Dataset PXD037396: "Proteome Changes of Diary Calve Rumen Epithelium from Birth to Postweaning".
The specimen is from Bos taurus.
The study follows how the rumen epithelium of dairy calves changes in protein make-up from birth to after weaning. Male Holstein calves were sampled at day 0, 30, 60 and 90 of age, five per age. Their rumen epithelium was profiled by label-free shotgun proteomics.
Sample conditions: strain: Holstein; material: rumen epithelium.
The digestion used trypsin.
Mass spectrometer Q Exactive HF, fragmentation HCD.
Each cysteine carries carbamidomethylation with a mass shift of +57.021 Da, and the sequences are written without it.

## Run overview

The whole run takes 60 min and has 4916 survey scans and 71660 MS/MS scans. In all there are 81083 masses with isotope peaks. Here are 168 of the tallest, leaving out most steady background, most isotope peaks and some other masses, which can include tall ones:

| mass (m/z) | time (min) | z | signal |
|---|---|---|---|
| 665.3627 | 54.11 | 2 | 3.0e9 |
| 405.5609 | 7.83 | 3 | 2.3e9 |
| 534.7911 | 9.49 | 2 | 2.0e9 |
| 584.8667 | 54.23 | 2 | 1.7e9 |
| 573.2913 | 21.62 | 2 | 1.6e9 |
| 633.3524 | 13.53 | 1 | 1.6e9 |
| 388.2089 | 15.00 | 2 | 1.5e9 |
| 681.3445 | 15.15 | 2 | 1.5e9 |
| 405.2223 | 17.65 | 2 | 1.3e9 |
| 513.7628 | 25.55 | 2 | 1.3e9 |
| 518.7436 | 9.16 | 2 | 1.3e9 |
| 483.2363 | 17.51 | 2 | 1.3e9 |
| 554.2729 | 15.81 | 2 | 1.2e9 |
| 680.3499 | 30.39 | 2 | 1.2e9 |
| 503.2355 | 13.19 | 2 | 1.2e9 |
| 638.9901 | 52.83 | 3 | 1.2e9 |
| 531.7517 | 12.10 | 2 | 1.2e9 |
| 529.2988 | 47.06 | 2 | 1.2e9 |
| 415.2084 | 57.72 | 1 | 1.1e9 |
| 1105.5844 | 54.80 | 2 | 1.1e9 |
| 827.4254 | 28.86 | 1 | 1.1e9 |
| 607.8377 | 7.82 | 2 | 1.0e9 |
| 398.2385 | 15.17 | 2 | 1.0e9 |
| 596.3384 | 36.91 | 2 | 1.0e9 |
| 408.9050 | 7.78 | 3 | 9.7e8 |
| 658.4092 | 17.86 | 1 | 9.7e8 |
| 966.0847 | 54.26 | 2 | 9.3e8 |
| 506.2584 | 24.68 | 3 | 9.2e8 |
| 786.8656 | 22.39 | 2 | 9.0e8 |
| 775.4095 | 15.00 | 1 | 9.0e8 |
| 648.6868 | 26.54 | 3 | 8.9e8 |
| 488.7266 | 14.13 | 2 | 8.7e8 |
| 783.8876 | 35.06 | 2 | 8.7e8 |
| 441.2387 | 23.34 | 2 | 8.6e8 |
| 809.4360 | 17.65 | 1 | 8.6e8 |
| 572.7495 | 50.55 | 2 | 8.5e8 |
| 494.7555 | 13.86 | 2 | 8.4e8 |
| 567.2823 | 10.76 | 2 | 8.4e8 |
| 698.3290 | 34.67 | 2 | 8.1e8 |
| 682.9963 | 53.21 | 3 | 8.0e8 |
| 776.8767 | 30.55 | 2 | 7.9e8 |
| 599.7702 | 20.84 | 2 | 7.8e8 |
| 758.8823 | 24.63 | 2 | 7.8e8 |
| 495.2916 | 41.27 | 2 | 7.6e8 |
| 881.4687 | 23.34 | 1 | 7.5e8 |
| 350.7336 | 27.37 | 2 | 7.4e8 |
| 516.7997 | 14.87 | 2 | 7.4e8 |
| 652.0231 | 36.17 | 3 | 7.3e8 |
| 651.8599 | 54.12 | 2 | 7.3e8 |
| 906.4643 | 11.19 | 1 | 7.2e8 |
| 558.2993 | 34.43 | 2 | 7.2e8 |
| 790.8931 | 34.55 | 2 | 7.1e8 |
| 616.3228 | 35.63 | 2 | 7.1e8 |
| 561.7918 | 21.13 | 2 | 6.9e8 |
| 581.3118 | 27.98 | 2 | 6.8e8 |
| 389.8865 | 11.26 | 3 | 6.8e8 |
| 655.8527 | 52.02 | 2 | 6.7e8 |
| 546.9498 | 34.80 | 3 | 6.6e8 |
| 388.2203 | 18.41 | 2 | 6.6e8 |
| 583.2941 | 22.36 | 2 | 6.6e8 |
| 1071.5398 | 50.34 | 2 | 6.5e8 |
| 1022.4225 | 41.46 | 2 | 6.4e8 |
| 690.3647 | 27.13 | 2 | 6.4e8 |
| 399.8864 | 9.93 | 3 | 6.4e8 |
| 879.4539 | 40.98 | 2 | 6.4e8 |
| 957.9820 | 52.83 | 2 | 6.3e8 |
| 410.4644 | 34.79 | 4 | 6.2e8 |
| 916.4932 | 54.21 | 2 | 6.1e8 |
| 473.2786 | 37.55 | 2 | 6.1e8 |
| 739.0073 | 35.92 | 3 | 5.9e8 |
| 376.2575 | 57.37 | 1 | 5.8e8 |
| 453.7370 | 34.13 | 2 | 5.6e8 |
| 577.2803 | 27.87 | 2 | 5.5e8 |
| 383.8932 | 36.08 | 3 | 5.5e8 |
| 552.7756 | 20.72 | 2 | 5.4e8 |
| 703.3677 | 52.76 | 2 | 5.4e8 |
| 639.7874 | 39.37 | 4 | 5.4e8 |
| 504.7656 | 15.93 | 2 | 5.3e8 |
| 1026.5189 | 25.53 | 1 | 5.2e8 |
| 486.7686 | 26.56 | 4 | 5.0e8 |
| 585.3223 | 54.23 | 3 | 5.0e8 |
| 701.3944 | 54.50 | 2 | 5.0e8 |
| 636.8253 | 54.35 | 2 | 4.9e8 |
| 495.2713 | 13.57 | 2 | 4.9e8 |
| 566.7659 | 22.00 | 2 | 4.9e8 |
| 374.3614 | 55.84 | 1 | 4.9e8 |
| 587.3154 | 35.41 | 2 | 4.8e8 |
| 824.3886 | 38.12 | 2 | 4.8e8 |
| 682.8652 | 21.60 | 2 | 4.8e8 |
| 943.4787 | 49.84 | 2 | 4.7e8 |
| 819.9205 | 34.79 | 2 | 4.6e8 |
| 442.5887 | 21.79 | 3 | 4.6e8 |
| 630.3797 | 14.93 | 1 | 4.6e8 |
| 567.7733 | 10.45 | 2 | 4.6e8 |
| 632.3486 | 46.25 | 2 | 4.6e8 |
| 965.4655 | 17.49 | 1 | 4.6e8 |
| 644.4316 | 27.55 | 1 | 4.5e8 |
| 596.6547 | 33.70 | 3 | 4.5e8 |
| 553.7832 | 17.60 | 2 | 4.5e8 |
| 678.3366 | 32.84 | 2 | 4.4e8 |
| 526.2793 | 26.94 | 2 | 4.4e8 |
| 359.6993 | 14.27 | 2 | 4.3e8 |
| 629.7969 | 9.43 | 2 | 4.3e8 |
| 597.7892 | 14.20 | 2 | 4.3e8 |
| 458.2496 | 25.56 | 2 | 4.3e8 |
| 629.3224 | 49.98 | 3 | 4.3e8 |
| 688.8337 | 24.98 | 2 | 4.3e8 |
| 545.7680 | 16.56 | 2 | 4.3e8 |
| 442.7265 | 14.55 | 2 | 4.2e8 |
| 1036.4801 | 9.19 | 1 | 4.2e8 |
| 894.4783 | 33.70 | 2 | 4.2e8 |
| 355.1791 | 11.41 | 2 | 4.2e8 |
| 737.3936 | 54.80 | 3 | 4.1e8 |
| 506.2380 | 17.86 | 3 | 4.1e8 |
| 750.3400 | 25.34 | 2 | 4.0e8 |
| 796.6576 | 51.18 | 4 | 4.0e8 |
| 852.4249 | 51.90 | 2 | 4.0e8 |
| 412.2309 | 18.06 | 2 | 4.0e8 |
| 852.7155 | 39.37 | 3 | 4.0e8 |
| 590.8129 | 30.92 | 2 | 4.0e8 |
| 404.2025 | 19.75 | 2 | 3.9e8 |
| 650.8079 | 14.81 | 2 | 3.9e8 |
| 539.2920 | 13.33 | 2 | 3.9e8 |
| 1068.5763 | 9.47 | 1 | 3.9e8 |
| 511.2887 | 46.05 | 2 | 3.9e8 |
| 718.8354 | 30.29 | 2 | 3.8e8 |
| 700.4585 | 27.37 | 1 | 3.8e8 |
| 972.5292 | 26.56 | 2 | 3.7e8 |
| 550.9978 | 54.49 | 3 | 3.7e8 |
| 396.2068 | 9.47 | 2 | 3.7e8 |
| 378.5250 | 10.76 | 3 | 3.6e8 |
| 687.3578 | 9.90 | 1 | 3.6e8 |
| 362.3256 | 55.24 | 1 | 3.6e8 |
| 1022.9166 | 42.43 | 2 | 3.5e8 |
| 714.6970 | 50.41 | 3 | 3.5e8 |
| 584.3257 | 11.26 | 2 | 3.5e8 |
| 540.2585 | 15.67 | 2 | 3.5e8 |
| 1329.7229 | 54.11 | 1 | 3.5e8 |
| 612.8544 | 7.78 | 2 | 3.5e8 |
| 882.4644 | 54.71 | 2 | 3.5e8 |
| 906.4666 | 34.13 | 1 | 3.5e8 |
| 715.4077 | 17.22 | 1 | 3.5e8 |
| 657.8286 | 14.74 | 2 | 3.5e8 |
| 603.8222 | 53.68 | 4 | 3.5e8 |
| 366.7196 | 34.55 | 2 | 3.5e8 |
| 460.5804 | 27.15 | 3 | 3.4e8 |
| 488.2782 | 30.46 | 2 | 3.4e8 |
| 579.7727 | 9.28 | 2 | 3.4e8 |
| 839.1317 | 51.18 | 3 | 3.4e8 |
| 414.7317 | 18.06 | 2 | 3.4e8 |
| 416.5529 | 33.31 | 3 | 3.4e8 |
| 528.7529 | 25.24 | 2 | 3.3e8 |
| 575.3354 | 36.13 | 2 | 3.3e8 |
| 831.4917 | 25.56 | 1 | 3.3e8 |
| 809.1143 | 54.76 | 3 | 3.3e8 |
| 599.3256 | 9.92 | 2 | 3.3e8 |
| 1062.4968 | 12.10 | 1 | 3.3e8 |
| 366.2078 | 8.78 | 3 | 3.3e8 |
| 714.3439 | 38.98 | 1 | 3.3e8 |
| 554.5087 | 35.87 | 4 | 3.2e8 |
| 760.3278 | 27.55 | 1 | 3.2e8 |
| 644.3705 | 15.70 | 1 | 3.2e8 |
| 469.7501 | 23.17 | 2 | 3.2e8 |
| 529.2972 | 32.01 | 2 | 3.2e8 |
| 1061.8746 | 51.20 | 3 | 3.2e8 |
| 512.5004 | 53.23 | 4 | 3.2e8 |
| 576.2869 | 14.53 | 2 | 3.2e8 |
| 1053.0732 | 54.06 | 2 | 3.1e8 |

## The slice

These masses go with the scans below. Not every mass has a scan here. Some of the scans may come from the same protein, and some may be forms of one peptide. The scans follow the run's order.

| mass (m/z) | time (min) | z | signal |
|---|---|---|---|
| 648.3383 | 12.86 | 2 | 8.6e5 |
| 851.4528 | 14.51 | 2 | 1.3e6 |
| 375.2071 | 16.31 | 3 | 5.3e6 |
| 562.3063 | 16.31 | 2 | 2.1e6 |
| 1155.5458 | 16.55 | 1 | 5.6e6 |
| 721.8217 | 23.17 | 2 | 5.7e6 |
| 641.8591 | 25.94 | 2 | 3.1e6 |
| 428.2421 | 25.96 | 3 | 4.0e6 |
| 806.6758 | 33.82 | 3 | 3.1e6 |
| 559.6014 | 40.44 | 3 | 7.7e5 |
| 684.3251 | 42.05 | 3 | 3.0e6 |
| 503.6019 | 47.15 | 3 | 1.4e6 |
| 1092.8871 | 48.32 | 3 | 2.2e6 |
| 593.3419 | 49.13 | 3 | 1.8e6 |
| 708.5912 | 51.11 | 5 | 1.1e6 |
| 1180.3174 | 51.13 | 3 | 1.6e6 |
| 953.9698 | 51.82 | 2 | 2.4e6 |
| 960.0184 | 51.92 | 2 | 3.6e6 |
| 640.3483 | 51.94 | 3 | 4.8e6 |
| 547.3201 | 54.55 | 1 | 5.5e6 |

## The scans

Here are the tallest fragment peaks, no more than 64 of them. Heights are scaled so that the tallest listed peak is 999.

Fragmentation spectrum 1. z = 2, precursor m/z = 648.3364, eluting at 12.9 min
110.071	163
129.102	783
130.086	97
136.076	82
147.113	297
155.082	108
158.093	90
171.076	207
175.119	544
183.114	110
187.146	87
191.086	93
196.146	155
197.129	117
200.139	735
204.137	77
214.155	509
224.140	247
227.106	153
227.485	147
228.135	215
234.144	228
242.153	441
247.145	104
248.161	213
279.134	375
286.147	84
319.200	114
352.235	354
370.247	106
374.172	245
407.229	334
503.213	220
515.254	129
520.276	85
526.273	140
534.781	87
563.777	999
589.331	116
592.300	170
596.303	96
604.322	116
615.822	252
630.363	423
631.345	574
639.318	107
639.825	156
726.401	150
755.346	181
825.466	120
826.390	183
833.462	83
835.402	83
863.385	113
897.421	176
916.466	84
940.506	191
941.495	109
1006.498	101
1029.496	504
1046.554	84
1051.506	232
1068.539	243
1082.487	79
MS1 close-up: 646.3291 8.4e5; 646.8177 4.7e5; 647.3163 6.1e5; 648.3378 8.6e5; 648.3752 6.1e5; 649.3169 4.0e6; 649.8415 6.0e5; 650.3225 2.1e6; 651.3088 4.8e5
Assignment: NIQDVHNQISK
Assignment confidence: 99%
Other contenders: none
Explained peaks: y1+ 147.113; y2+ 234.144; y5+ 589.331; y6+ 726.401; y7+ 825.466; y9+ 1068.539; y9++ 534.781; b2+ 228.135; y1-H2O+ 129.102; y1-NH3+ 130.086; y9-NH3+ 1051.506; a2+ 200.139; precursor-NH3++ 639.825; immonium H 110.071

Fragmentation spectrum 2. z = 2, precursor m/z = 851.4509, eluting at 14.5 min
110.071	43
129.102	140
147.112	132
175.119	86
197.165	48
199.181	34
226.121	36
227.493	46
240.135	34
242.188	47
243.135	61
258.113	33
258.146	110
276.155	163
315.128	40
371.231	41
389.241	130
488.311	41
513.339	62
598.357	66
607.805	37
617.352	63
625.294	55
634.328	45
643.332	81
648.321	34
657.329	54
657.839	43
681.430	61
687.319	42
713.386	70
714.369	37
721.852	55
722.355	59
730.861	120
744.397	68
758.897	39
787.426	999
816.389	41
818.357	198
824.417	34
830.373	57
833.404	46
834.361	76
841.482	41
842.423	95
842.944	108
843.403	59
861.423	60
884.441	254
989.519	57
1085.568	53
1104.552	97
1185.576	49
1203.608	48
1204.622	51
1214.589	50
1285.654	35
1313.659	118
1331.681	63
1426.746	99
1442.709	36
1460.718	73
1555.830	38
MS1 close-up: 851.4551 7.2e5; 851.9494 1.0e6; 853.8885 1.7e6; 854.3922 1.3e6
Assignment: KIEQVDKEDEVIEK
Assignment confidence: 99%
Other contenders: none
Explained peaks: y1+ 147.112; y2+ 276.155; y3+ 389.241; y4+ 488.311; y5+ 617.352; y7+ 861.423; y8+ 989.519; y9+ 1104.552; y10+ 1203.608; y11+ 1331.681; y12+ 1460.718; y12++ 730.861; b2+ 242.188; b3+ 371.231; b5+ 598.357; b6+ 713.386; b7+ 841.482; b10+ 1214.589; b10++ 607.805; b11+ 1313.659; b11++ 657.329; b12+ 1426.746; y1-H2O+ 129.102; y2-H2O+ 258.146; y6-H2O+ 714.369; y12-H2O+ 1442.709; y12-H2O++ 721.852; y12-NH3++ 722.355; precursor-NH3++ 842.944; IE internal 243.135; y10+ isotope 1204.622

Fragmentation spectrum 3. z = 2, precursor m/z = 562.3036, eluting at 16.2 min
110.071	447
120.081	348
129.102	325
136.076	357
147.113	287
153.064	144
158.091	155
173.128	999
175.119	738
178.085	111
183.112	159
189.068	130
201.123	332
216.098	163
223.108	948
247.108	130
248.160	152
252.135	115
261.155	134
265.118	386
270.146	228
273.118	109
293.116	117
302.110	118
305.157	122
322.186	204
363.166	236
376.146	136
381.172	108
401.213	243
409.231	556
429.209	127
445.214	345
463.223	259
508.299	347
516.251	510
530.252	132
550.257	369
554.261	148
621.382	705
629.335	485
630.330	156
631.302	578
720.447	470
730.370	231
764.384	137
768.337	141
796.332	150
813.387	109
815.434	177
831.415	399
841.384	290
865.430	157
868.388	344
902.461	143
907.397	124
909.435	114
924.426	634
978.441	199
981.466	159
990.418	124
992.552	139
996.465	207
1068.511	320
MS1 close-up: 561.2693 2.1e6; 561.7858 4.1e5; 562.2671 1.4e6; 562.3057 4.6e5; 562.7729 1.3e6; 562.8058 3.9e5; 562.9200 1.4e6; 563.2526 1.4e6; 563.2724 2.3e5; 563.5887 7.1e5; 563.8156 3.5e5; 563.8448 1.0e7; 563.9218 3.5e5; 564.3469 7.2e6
Assignment: MGSQVIVPHR
Assignment confidence: 99%
Other contenders: none
Explained peaks: y1+ 175.119; y3+ 409.231; y4+ 508.299; y5+ 621.382; y6+ 720.447; y9+ 992.552; b2+ 189.068; y1-NH3+ 158.091; GSQ internal 273.118; immonium H 110.071

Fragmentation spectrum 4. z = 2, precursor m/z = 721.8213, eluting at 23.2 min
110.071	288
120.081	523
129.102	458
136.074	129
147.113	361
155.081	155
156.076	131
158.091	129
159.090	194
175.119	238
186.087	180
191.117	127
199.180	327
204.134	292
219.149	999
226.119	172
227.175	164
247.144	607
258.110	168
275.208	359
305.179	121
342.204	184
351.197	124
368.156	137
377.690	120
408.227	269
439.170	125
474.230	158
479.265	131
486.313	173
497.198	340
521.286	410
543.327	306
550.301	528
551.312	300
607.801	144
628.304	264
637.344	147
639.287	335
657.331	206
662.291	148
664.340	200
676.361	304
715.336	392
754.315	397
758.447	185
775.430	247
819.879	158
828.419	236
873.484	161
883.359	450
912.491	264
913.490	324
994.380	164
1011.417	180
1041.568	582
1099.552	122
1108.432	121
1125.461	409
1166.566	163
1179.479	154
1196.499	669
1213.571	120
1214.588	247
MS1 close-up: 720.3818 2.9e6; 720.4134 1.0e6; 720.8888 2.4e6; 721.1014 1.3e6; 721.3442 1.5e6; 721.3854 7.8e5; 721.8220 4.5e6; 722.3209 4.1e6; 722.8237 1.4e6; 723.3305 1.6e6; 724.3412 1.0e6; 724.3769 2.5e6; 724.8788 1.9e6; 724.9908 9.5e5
Assignment: VFANQEDCAGFGK
Assignment confidence: 99%
Other contenders: none
Explained peaks: y1+ 147.113; y2+ 204.134; y3+ 351.197; y4+ 408.227; y5+ 479.265; y6+ 639.287; y7+ 754.315; y8+ 883.359; y9+ 1011.417; y10+ 1125.461; y11+ 1196.499; b2+ 247.144; y1-H2O+ 129.102; y9-NH3+ 994.380; y10-NH3+ 1108.432; y11-NH3+ 1179.479; a2+ 219.149; immonium F 120.081

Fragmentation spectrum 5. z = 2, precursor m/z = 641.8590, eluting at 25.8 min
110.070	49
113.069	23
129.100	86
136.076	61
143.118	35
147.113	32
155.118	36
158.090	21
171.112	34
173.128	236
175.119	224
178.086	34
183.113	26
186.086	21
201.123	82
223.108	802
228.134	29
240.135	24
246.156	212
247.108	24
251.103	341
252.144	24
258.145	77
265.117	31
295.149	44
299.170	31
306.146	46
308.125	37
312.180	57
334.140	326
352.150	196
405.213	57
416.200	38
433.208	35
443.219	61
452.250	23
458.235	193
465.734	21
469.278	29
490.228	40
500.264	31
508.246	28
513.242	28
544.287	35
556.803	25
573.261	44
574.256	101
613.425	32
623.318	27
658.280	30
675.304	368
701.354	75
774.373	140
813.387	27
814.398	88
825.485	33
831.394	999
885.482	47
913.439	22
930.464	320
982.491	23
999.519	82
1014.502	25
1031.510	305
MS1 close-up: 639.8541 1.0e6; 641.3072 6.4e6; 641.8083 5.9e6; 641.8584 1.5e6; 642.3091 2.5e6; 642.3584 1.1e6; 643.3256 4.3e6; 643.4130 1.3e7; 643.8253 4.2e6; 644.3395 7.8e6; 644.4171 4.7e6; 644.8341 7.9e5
Assignment: GIINAIKDPDAR
Assignment confidence: 99%
Other contenders: none
Explained peaks: y1+ 175.119; y2+ 246.156; y4+ 458.235; y5+ 573.261; y6+ 701.354; y8+ 885.482; y9+ 999.519; y9++ 500.264; y10++ 556.803; b2+ 171.112; b5+ 469.278; b8+ 825.485; y1-NH3+ 158.090; y9-NH3+ 982.491; b5-NH3+ 452.250; a2+ 143.118
Probably mixed in: SYTVGVTMMHR, 2+, precursor 641.31. Ions: b2+ 251.103; y2+ 312.180; b3+ 352.150; y3+ 443.219; y4+ 574.256; y5+ 675.304; y6+ 774.373; y7+ 831.394; y8+ 930.464; y9+ 1031.510

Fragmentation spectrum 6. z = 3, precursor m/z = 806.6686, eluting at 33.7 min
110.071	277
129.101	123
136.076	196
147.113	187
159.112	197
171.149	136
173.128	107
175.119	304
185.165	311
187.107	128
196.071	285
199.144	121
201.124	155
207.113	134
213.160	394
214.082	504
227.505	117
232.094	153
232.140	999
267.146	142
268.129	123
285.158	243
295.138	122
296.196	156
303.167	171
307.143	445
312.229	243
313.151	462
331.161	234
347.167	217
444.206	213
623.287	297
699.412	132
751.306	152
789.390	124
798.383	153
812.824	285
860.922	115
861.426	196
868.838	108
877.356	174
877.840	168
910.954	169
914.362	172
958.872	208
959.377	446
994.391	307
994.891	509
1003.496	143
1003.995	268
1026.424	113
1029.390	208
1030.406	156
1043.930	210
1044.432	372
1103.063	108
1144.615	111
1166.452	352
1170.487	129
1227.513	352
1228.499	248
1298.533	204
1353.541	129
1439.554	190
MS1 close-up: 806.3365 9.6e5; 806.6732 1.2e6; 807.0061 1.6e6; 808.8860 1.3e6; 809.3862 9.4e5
Assignment: GSSVVAYEGQ(+0.98)SWHDYCFHCK
Assignment confidence: 50%
Other contenders: GSSVVAYEGQSWHDYCFHCK as its M+1 isotope [15%]
Deamidation and a 13C precursor both add about 1 Da.
Explained peaks, assuming the first: y1+ 147.113; y2+ 307.143; y3+ 444.206; y5+ 751.306; y6+ 914.362; y7+ 1029.390; y8+ 1166.452; y10+ 1439.554; y13++ 877.840; y14++ 959.377; y15++ 994.891; y16++ 1044.432; b3+ 232.094; b4+ 331.161; y13-H2O++ 868.838; b3-H2O+ 214.082; b4-H2O+ 313.151; a4+ 303.167; immonium H 110.071; immonium Y 136.076

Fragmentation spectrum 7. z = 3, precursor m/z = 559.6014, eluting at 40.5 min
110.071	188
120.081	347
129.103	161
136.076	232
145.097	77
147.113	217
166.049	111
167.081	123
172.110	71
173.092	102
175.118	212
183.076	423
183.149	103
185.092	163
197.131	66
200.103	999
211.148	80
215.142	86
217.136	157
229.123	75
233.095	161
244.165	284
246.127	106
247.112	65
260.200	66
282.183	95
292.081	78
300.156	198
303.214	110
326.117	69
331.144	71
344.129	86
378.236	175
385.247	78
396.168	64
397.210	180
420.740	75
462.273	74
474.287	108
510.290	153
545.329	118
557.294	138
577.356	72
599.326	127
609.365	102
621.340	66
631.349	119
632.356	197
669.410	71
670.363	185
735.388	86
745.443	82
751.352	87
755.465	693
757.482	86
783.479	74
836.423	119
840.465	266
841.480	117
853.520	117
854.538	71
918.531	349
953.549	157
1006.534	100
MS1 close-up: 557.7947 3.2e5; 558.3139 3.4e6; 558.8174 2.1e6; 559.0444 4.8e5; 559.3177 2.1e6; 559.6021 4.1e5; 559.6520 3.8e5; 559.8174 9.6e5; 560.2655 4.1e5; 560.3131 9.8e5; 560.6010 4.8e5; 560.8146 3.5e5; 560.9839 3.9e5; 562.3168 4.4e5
Assignment: EMTAMCLGLAHSLSR
Assignment confidence: 99%
Other contenders: none
Explained peaks: y1+ 175.118; y4+ 462.273; y5+ 599.326; y6+ 670.363; y8+ 840.465; y8++ 420.740; y9+ 953.549; y10++ 557.294; b3-H2O+ 344.129; a2+ 233.095; immonium H 110.071

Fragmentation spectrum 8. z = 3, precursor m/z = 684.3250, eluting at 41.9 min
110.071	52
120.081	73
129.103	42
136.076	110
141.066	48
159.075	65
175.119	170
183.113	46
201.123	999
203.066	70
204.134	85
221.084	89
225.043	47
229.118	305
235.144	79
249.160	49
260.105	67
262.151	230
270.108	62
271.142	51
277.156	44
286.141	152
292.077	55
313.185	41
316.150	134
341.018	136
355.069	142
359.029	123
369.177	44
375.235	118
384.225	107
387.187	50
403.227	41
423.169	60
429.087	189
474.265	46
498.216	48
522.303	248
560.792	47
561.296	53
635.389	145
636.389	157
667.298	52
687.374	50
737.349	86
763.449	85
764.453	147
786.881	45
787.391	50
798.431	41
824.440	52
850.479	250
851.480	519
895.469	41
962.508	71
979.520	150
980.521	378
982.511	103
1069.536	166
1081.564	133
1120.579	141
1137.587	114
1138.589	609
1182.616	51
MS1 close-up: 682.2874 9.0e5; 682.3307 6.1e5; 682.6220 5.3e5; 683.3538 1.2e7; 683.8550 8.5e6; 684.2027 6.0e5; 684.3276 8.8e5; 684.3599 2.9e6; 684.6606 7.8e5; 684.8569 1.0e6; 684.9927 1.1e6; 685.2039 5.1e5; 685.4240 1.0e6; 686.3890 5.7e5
Assignment: SDIYVCMISSAHNVAAQGK
Assignment confidence: 90%
Other contenders: none
Explained peaks: y2+ 204.134; y4+ 403.227; y5+ 474.265; y7+ 687.374; y8+ 824.440; y9+ 895.469; y10+ 982.511; y11+ 1069.536; y12+ 1182.616; y14++ 737.349; y15++ 786.881; b2+ 203.066; b3+ 316.150; y1-H2O+ 129.103; immonium H 110.071; immonium Y 136.076
Probably mixed in: DLGTESQIFISR, 2+, precursor 683.35. Ions: y1+ 175.119; b2+ 229.118; y2+ 262.151; b3+ 286.141; y3+ 375.235; b4+ 387.187; y4+ 522.303; y5+ 635.389; y6+ 763.449; y7+ 850.479; y8+ 979.520; y10+ 1137.587

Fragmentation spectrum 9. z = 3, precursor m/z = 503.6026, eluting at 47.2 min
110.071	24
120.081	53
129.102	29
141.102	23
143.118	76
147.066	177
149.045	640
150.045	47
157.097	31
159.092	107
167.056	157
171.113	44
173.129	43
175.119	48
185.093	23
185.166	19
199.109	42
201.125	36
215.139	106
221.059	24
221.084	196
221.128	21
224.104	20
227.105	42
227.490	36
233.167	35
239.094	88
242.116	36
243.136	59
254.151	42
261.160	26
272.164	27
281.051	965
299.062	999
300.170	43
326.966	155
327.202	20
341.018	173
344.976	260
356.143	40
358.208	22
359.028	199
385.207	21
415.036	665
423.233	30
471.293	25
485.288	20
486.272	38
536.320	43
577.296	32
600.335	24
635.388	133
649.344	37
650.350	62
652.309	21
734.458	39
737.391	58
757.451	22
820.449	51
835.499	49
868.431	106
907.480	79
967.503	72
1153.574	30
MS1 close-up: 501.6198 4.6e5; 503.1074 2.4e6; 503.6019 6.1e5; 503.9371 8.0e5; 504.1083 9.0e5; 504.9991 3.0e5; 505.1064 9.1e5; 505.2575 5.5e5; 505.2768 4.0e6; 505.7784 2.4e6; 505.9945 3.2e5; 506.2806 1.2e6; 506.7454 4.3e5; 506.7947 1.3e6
Assignment: IEIWVMHEIGGPK
Assignment confidence: 90%
Other contenders: none
Explained peaks: y4+ 358.208; y5+ 471.293; y6+ 600.335; y7+ 737.391; y8+ 868.431; y9+ 967.503; y10+ 1153.574; y10++ 577.296; b2+ 243.136; y1-H2O+ 129.102; a2+ 215.139; immonium H 110.071; immonium W 159.092
Probably mixed in: GLTVVITFR, 2+, precursor 503.31. Ions: b2+ 171.113; y1+ 175.119; y3+ 423.233; y4+ 536.320; y5+ 635.388; y6+ 734.458; y7+ 835.499

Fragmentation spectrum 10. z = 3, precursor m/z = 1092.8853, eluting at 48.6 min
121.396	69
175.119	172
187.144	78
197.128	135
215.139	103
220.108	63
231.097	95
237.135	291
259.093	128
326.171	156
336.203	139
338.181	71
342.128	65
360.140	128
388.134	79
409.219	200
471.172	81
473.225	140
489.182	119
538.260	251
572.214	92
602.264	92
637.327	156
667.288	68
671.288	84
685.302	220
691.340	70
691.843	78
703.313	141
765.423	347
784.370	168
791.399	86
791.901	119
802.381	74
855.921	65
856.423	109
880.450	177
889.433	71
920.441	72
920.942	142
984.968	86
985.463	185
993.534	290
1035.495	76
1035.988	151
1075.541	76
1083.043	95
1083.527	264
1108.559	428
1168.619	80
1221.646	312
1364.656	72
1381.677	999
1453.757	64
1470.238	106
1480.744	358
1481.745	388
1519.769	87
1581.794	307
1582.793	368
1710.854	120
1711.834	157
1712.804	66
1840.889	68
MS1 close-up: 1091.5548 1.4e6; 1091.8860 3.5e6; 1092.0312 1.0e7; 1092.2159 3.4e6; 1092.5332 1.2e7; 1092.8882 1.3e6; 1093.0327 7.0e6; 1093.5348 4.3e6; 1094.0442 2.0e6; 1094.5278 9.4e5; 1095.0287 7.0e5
Assignment: SSEHQKVLQPDNLSEFESVVTERPQFSR as its M+3 isotope
Assignment confidence: 55%
Other contenders: none
Explained peaks: y1+ 175.119; y3+ 409.219; y13+ 1581.794; y13++ 791.399; y14+ 1710.854; y14++ 855.921; b16++ 920.441; b17++ 984.968; y13++ isotope 791.901; y14++ isotope 856.423; b16++ isotope 920.942; b17++ isotope 985.463; y13+ isotope 1582.793

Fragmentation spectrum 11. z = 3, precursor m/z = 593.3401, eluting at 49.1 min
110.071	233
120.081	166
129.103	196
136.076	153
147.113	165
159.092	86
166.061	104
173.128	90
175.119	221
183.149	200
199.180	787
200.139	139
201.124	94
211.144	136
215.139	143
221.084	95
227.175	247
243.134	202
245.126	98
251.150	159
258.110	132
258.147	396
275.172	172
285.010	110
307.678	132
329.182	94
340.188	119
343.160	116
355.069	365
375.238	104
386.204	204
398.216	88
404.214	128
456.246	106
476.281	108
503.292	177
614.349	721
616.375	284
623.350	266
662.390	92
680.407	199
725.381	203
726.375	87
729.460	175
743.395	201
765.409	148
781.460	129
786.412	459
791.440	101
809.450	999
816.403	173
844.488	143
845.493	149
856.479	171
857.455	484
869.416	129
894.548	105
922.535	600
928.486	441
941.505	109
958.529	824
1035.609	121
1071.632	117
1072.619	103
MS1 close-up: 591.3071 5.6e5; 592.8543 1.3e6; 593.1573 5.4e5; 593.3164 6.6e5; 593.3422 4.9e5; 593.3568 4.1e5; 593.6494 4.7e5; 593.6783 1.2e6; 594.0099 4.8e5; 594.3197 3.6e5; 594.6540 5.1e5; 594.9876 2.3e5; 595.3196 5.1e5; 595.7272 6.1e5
Assignment: EIRPALELLEPIEQK
Assignment confidence: 99%
Other contenders: none
Explained peaks: y1+ 147.113; y2+ 275.172; y3+ 404.214; y5+ 614.349; y5++ 307.678; y6+ 743.395; y7+ 856.479; b2+ 243.134; b6+ 680.407; b7+ 809.450; b8+ 922.535; b9+ 1035.609; y1-H2O+ 129.103; y2-NH3+ 258.147; y3-H2O+ 386.204; y6-H2O+ 725.381; y6-NH3+ 726.375; y8-H2O++ 476.281; b6-H2O+ 662.390; b7-H2O+ 791.440; a2+ 215.139; a7+ 781.460; LEP internal 340.188
Probably mixed in: IINDLLQSLR, 2+, precursor 592.85. Ions: y1+ 175.119; b2+ 227.175; y3+ 375.238; b4+ 456.246; y4+ 503.292; y5+ 616.375; y6+ 729.460; y7+ 844.488; y8+ 958.529

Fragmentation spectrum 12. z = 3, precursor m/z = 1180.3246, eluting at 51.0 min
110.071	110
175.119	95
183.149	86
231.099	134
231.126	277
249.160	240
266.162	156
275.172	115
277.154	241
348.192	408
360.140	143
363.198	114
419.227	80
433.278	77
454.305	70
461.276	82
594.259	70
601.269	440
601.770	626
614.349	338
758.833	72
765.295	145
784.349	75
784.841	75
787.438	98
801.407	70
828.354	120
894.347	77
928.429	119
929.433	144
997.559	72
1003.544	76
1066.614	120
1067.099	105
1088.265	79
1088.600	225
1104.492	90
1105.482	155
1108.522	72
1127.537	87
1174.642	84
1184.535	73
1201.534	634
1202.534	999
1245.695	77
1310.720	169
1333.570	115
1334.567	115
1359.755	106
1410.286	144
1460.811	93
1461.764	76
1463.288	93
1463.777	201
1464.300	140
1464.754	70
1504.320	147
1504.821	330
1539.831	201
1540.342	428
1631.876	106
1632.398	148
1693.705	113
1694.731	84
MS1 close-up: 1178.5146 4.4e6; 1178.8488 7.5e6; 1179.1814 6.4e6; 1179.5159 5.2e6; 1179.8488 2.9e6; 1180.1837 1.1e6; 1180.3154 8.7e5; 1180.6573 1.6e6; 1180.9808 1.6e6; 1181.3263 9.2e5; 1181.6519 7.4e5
Assignment: YIAIASTTVETKEPEKEIRPALELLEPIEQK
Assignment confidence: 90%
Other contenders: none
Explained peaks: y2+ 275.172; y5+ 614.349; y18++ 1066.614; y21++ 1245.695; y23++ 1359.755; y24++ 1410.286; y25++ 1460.811; y26++ 1504.320; y27++ 1539.831; y29++ 1631.876; y29+++ 1088.265; b2+ 277.154; b3+ 348.192; b4+ 461.276; b26++ 1463.288; y6-H2O++ 363.198; a2+ 249.160; a4+ 433.278; precursor-NH3+++ 1174.642; y29+++ isotope 1088.600; b26++ isotope 1463.777; y26++ isotope 1504.821; y27++ isotope 1540.342

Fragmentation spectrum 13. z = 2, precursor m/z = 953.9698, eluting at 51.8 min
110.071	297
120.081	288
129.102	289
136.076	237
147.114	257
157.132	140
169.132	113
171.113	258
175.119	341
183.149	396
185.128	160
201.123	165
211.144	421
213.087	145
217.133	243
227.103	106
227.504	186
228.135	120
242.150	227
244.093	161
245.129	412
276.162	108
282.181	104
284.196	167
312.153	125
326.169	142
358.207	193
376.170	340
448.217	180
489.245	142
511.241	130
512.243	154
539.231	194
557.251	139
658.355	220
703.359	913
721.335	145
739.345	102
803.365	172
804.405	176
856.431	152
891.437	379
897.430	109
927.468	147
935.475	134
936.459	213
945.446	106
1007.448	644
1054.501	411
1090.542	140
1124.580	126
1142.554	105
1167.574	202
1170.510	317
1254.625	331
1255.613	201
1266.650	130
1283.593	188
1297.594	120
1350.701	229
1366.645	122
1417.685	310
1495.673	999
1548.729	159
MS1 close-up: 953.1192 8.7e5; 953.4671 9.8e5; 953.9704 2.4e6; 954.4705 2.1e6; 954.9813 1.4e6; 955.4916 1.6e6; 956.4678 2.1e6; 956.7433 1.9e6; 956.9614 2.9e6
Assignment: IPFMYSLYSTPGSSVEK as its M+1 isotope
Assignment confidence: 99%
Other contenders: none
Explained peaks: y1+ 147.114; y7+ 703.359; y8+ 804.405; y9+ 891.437; y10+ 1054.501; y11+ 1167.574; y12+ 1254.625; y13+ 1417.685; y14+ 1548.729; b2+ 211.144; b3+ 358.207; b4+ 489.245; b6+ 739.345; y1-H2O+ 129.102; b6-H2O+ 721.335; a2+ 183.149; PFM internal 376.170; PFMY internal 539.231; PGSSVE internal 557.251; immonium F 120.081; immonium Y 136.076

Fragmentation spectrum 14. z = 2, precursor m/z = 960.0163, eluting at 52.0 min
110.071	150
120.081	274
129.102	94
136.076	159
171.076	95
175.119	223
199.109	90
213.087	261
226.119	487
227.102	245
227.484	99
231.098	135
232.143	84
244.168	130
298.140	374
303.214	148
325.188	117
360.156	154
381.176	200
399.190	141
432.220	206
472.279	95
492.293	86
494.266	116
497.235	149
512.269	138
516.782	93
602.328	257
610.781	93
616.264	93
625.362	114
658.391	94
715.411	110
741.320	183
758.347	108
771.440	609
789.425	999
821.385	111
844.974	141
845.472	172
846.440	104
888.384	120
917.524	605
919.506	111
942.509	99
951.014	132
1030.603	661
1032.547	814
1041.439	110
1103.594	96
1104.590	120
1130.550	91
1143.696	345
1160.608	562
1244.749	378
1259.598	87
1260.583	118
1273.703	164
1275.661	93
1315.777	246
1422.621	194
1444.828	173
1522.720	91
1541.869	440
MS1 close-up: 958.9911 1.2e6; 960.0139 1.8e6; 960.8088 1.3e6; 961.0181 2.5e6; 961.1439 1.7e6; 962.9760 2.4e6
Assignment: ETFPEATIIKPAEIFGR
Assignment confidence: 99%
Other contenders: none
Explained peaks: y1+ 175.119; y2+ 232.143; y4+ 492.293; y7+ 789.425; y8+ 917.524; y9+ 1030.603; y10+ 1143.696; y11+ 1244.749; y12+ 1315.777; y12++ 658.391; y13+ 1444.828; y14+ 1541.869; y14++ 771.440; y15++ 844.974; b2+ 231.098; b2-H2O+ 213.087; b3-H2O+ 360.156; precursor-H2O++ 951.014; PE-CO internal 199.109; PE internal 227.102; PEA internal 298.140; PEAT internal 399.190; PEATI internal 512.269; immonium F 120.081; y15++ isotope 845.472

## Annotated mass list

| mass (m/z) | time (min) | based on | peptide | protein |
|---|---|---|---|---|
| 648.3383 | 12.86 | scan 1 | NIQDVHNQISK | SYNE2 |
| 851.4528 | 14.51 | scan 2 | KIEQVDKEDEVIEK | NOP58 |
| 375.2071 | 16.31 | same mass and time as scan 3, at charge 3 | MGSQVIVPHR | NDUFA9 |
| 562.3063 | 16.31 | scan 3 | MGSQVIVPHR | NDUFA9 |
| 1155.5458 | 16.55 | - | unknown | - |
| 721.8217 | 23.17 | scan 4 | VFANQEDCAGFGK | MGST1 |
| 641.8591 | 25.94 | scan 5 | GIINAIKDPDAR | NDUFA9 |
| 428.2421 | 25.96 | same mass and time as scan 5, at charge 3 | GIINAIKDPDAR | NDUFA9 |
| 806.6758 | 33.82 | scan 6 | GSSVVAYEGQ(+0.98)SWHDYCFHCK (uncertain) | FHL1, if the peptide is right |
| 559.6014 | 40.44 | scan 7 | EMTAMCLGLAHSLSR | NOP58 |
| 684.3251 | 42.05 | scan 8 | SDIYVCMISSAHNVAAQGK | GDI2 |
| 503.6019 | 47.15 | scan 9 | IEIWVMHEIGGPK | BST1 |
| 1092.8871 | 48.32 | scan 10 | SSEHQKVLQPDNLSEFESVVTERPQFSR as its M+3 isotope (uncertain) | SYNE2, if the peptide is right |
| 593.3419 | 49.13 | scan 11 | EIRPALELLEPIEQK | GDI2 |
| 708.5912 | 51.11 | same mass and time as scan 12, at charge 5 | YIAIASTTVETKEPEKEIRPALELLEPIEQK | GDI2 |
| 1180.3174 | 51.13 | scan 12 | YIAIASTTVETKEPEKEIRPALELLEPIEQK | GDI2 |
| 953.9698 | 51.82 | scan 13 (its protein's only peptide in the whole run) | IPFMYSLYSTPGSSVEK as its M+1 isotope | UGT2B10 (rests on one peptide) |
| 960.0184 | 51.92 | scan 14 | ETFPEATIIKPAEIFGR | NDUFA9 |
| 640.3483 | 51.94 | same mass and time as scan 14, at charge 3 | ETFPEATIIKPAEIFGR | NDUFA9 |
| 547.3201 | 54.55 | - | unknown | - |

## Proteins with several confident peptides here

- Scans 2 and 7: 2 peptides of Nucleolar protein 58 (NOP58, A0AAA9S0J8). These scans cover residues 151-165 and 461-474 of its 556 residues.
- Scans 3, 5 and 14: 3 peptides of NADH dehydrogenase [ubiquinone] 1 alpha subcomplex subunit 9, mitochondrial (NDUFA9, P34943). These scans cover residues 76-85, 193-209 and 248-259 of its 380 residues.
- Scans 8, 11 and 12: 3 peptides of Rab GDP dissociation inhibitor beta (GDI2, P50397). These scans cover residues 330-379 of its 445 residues.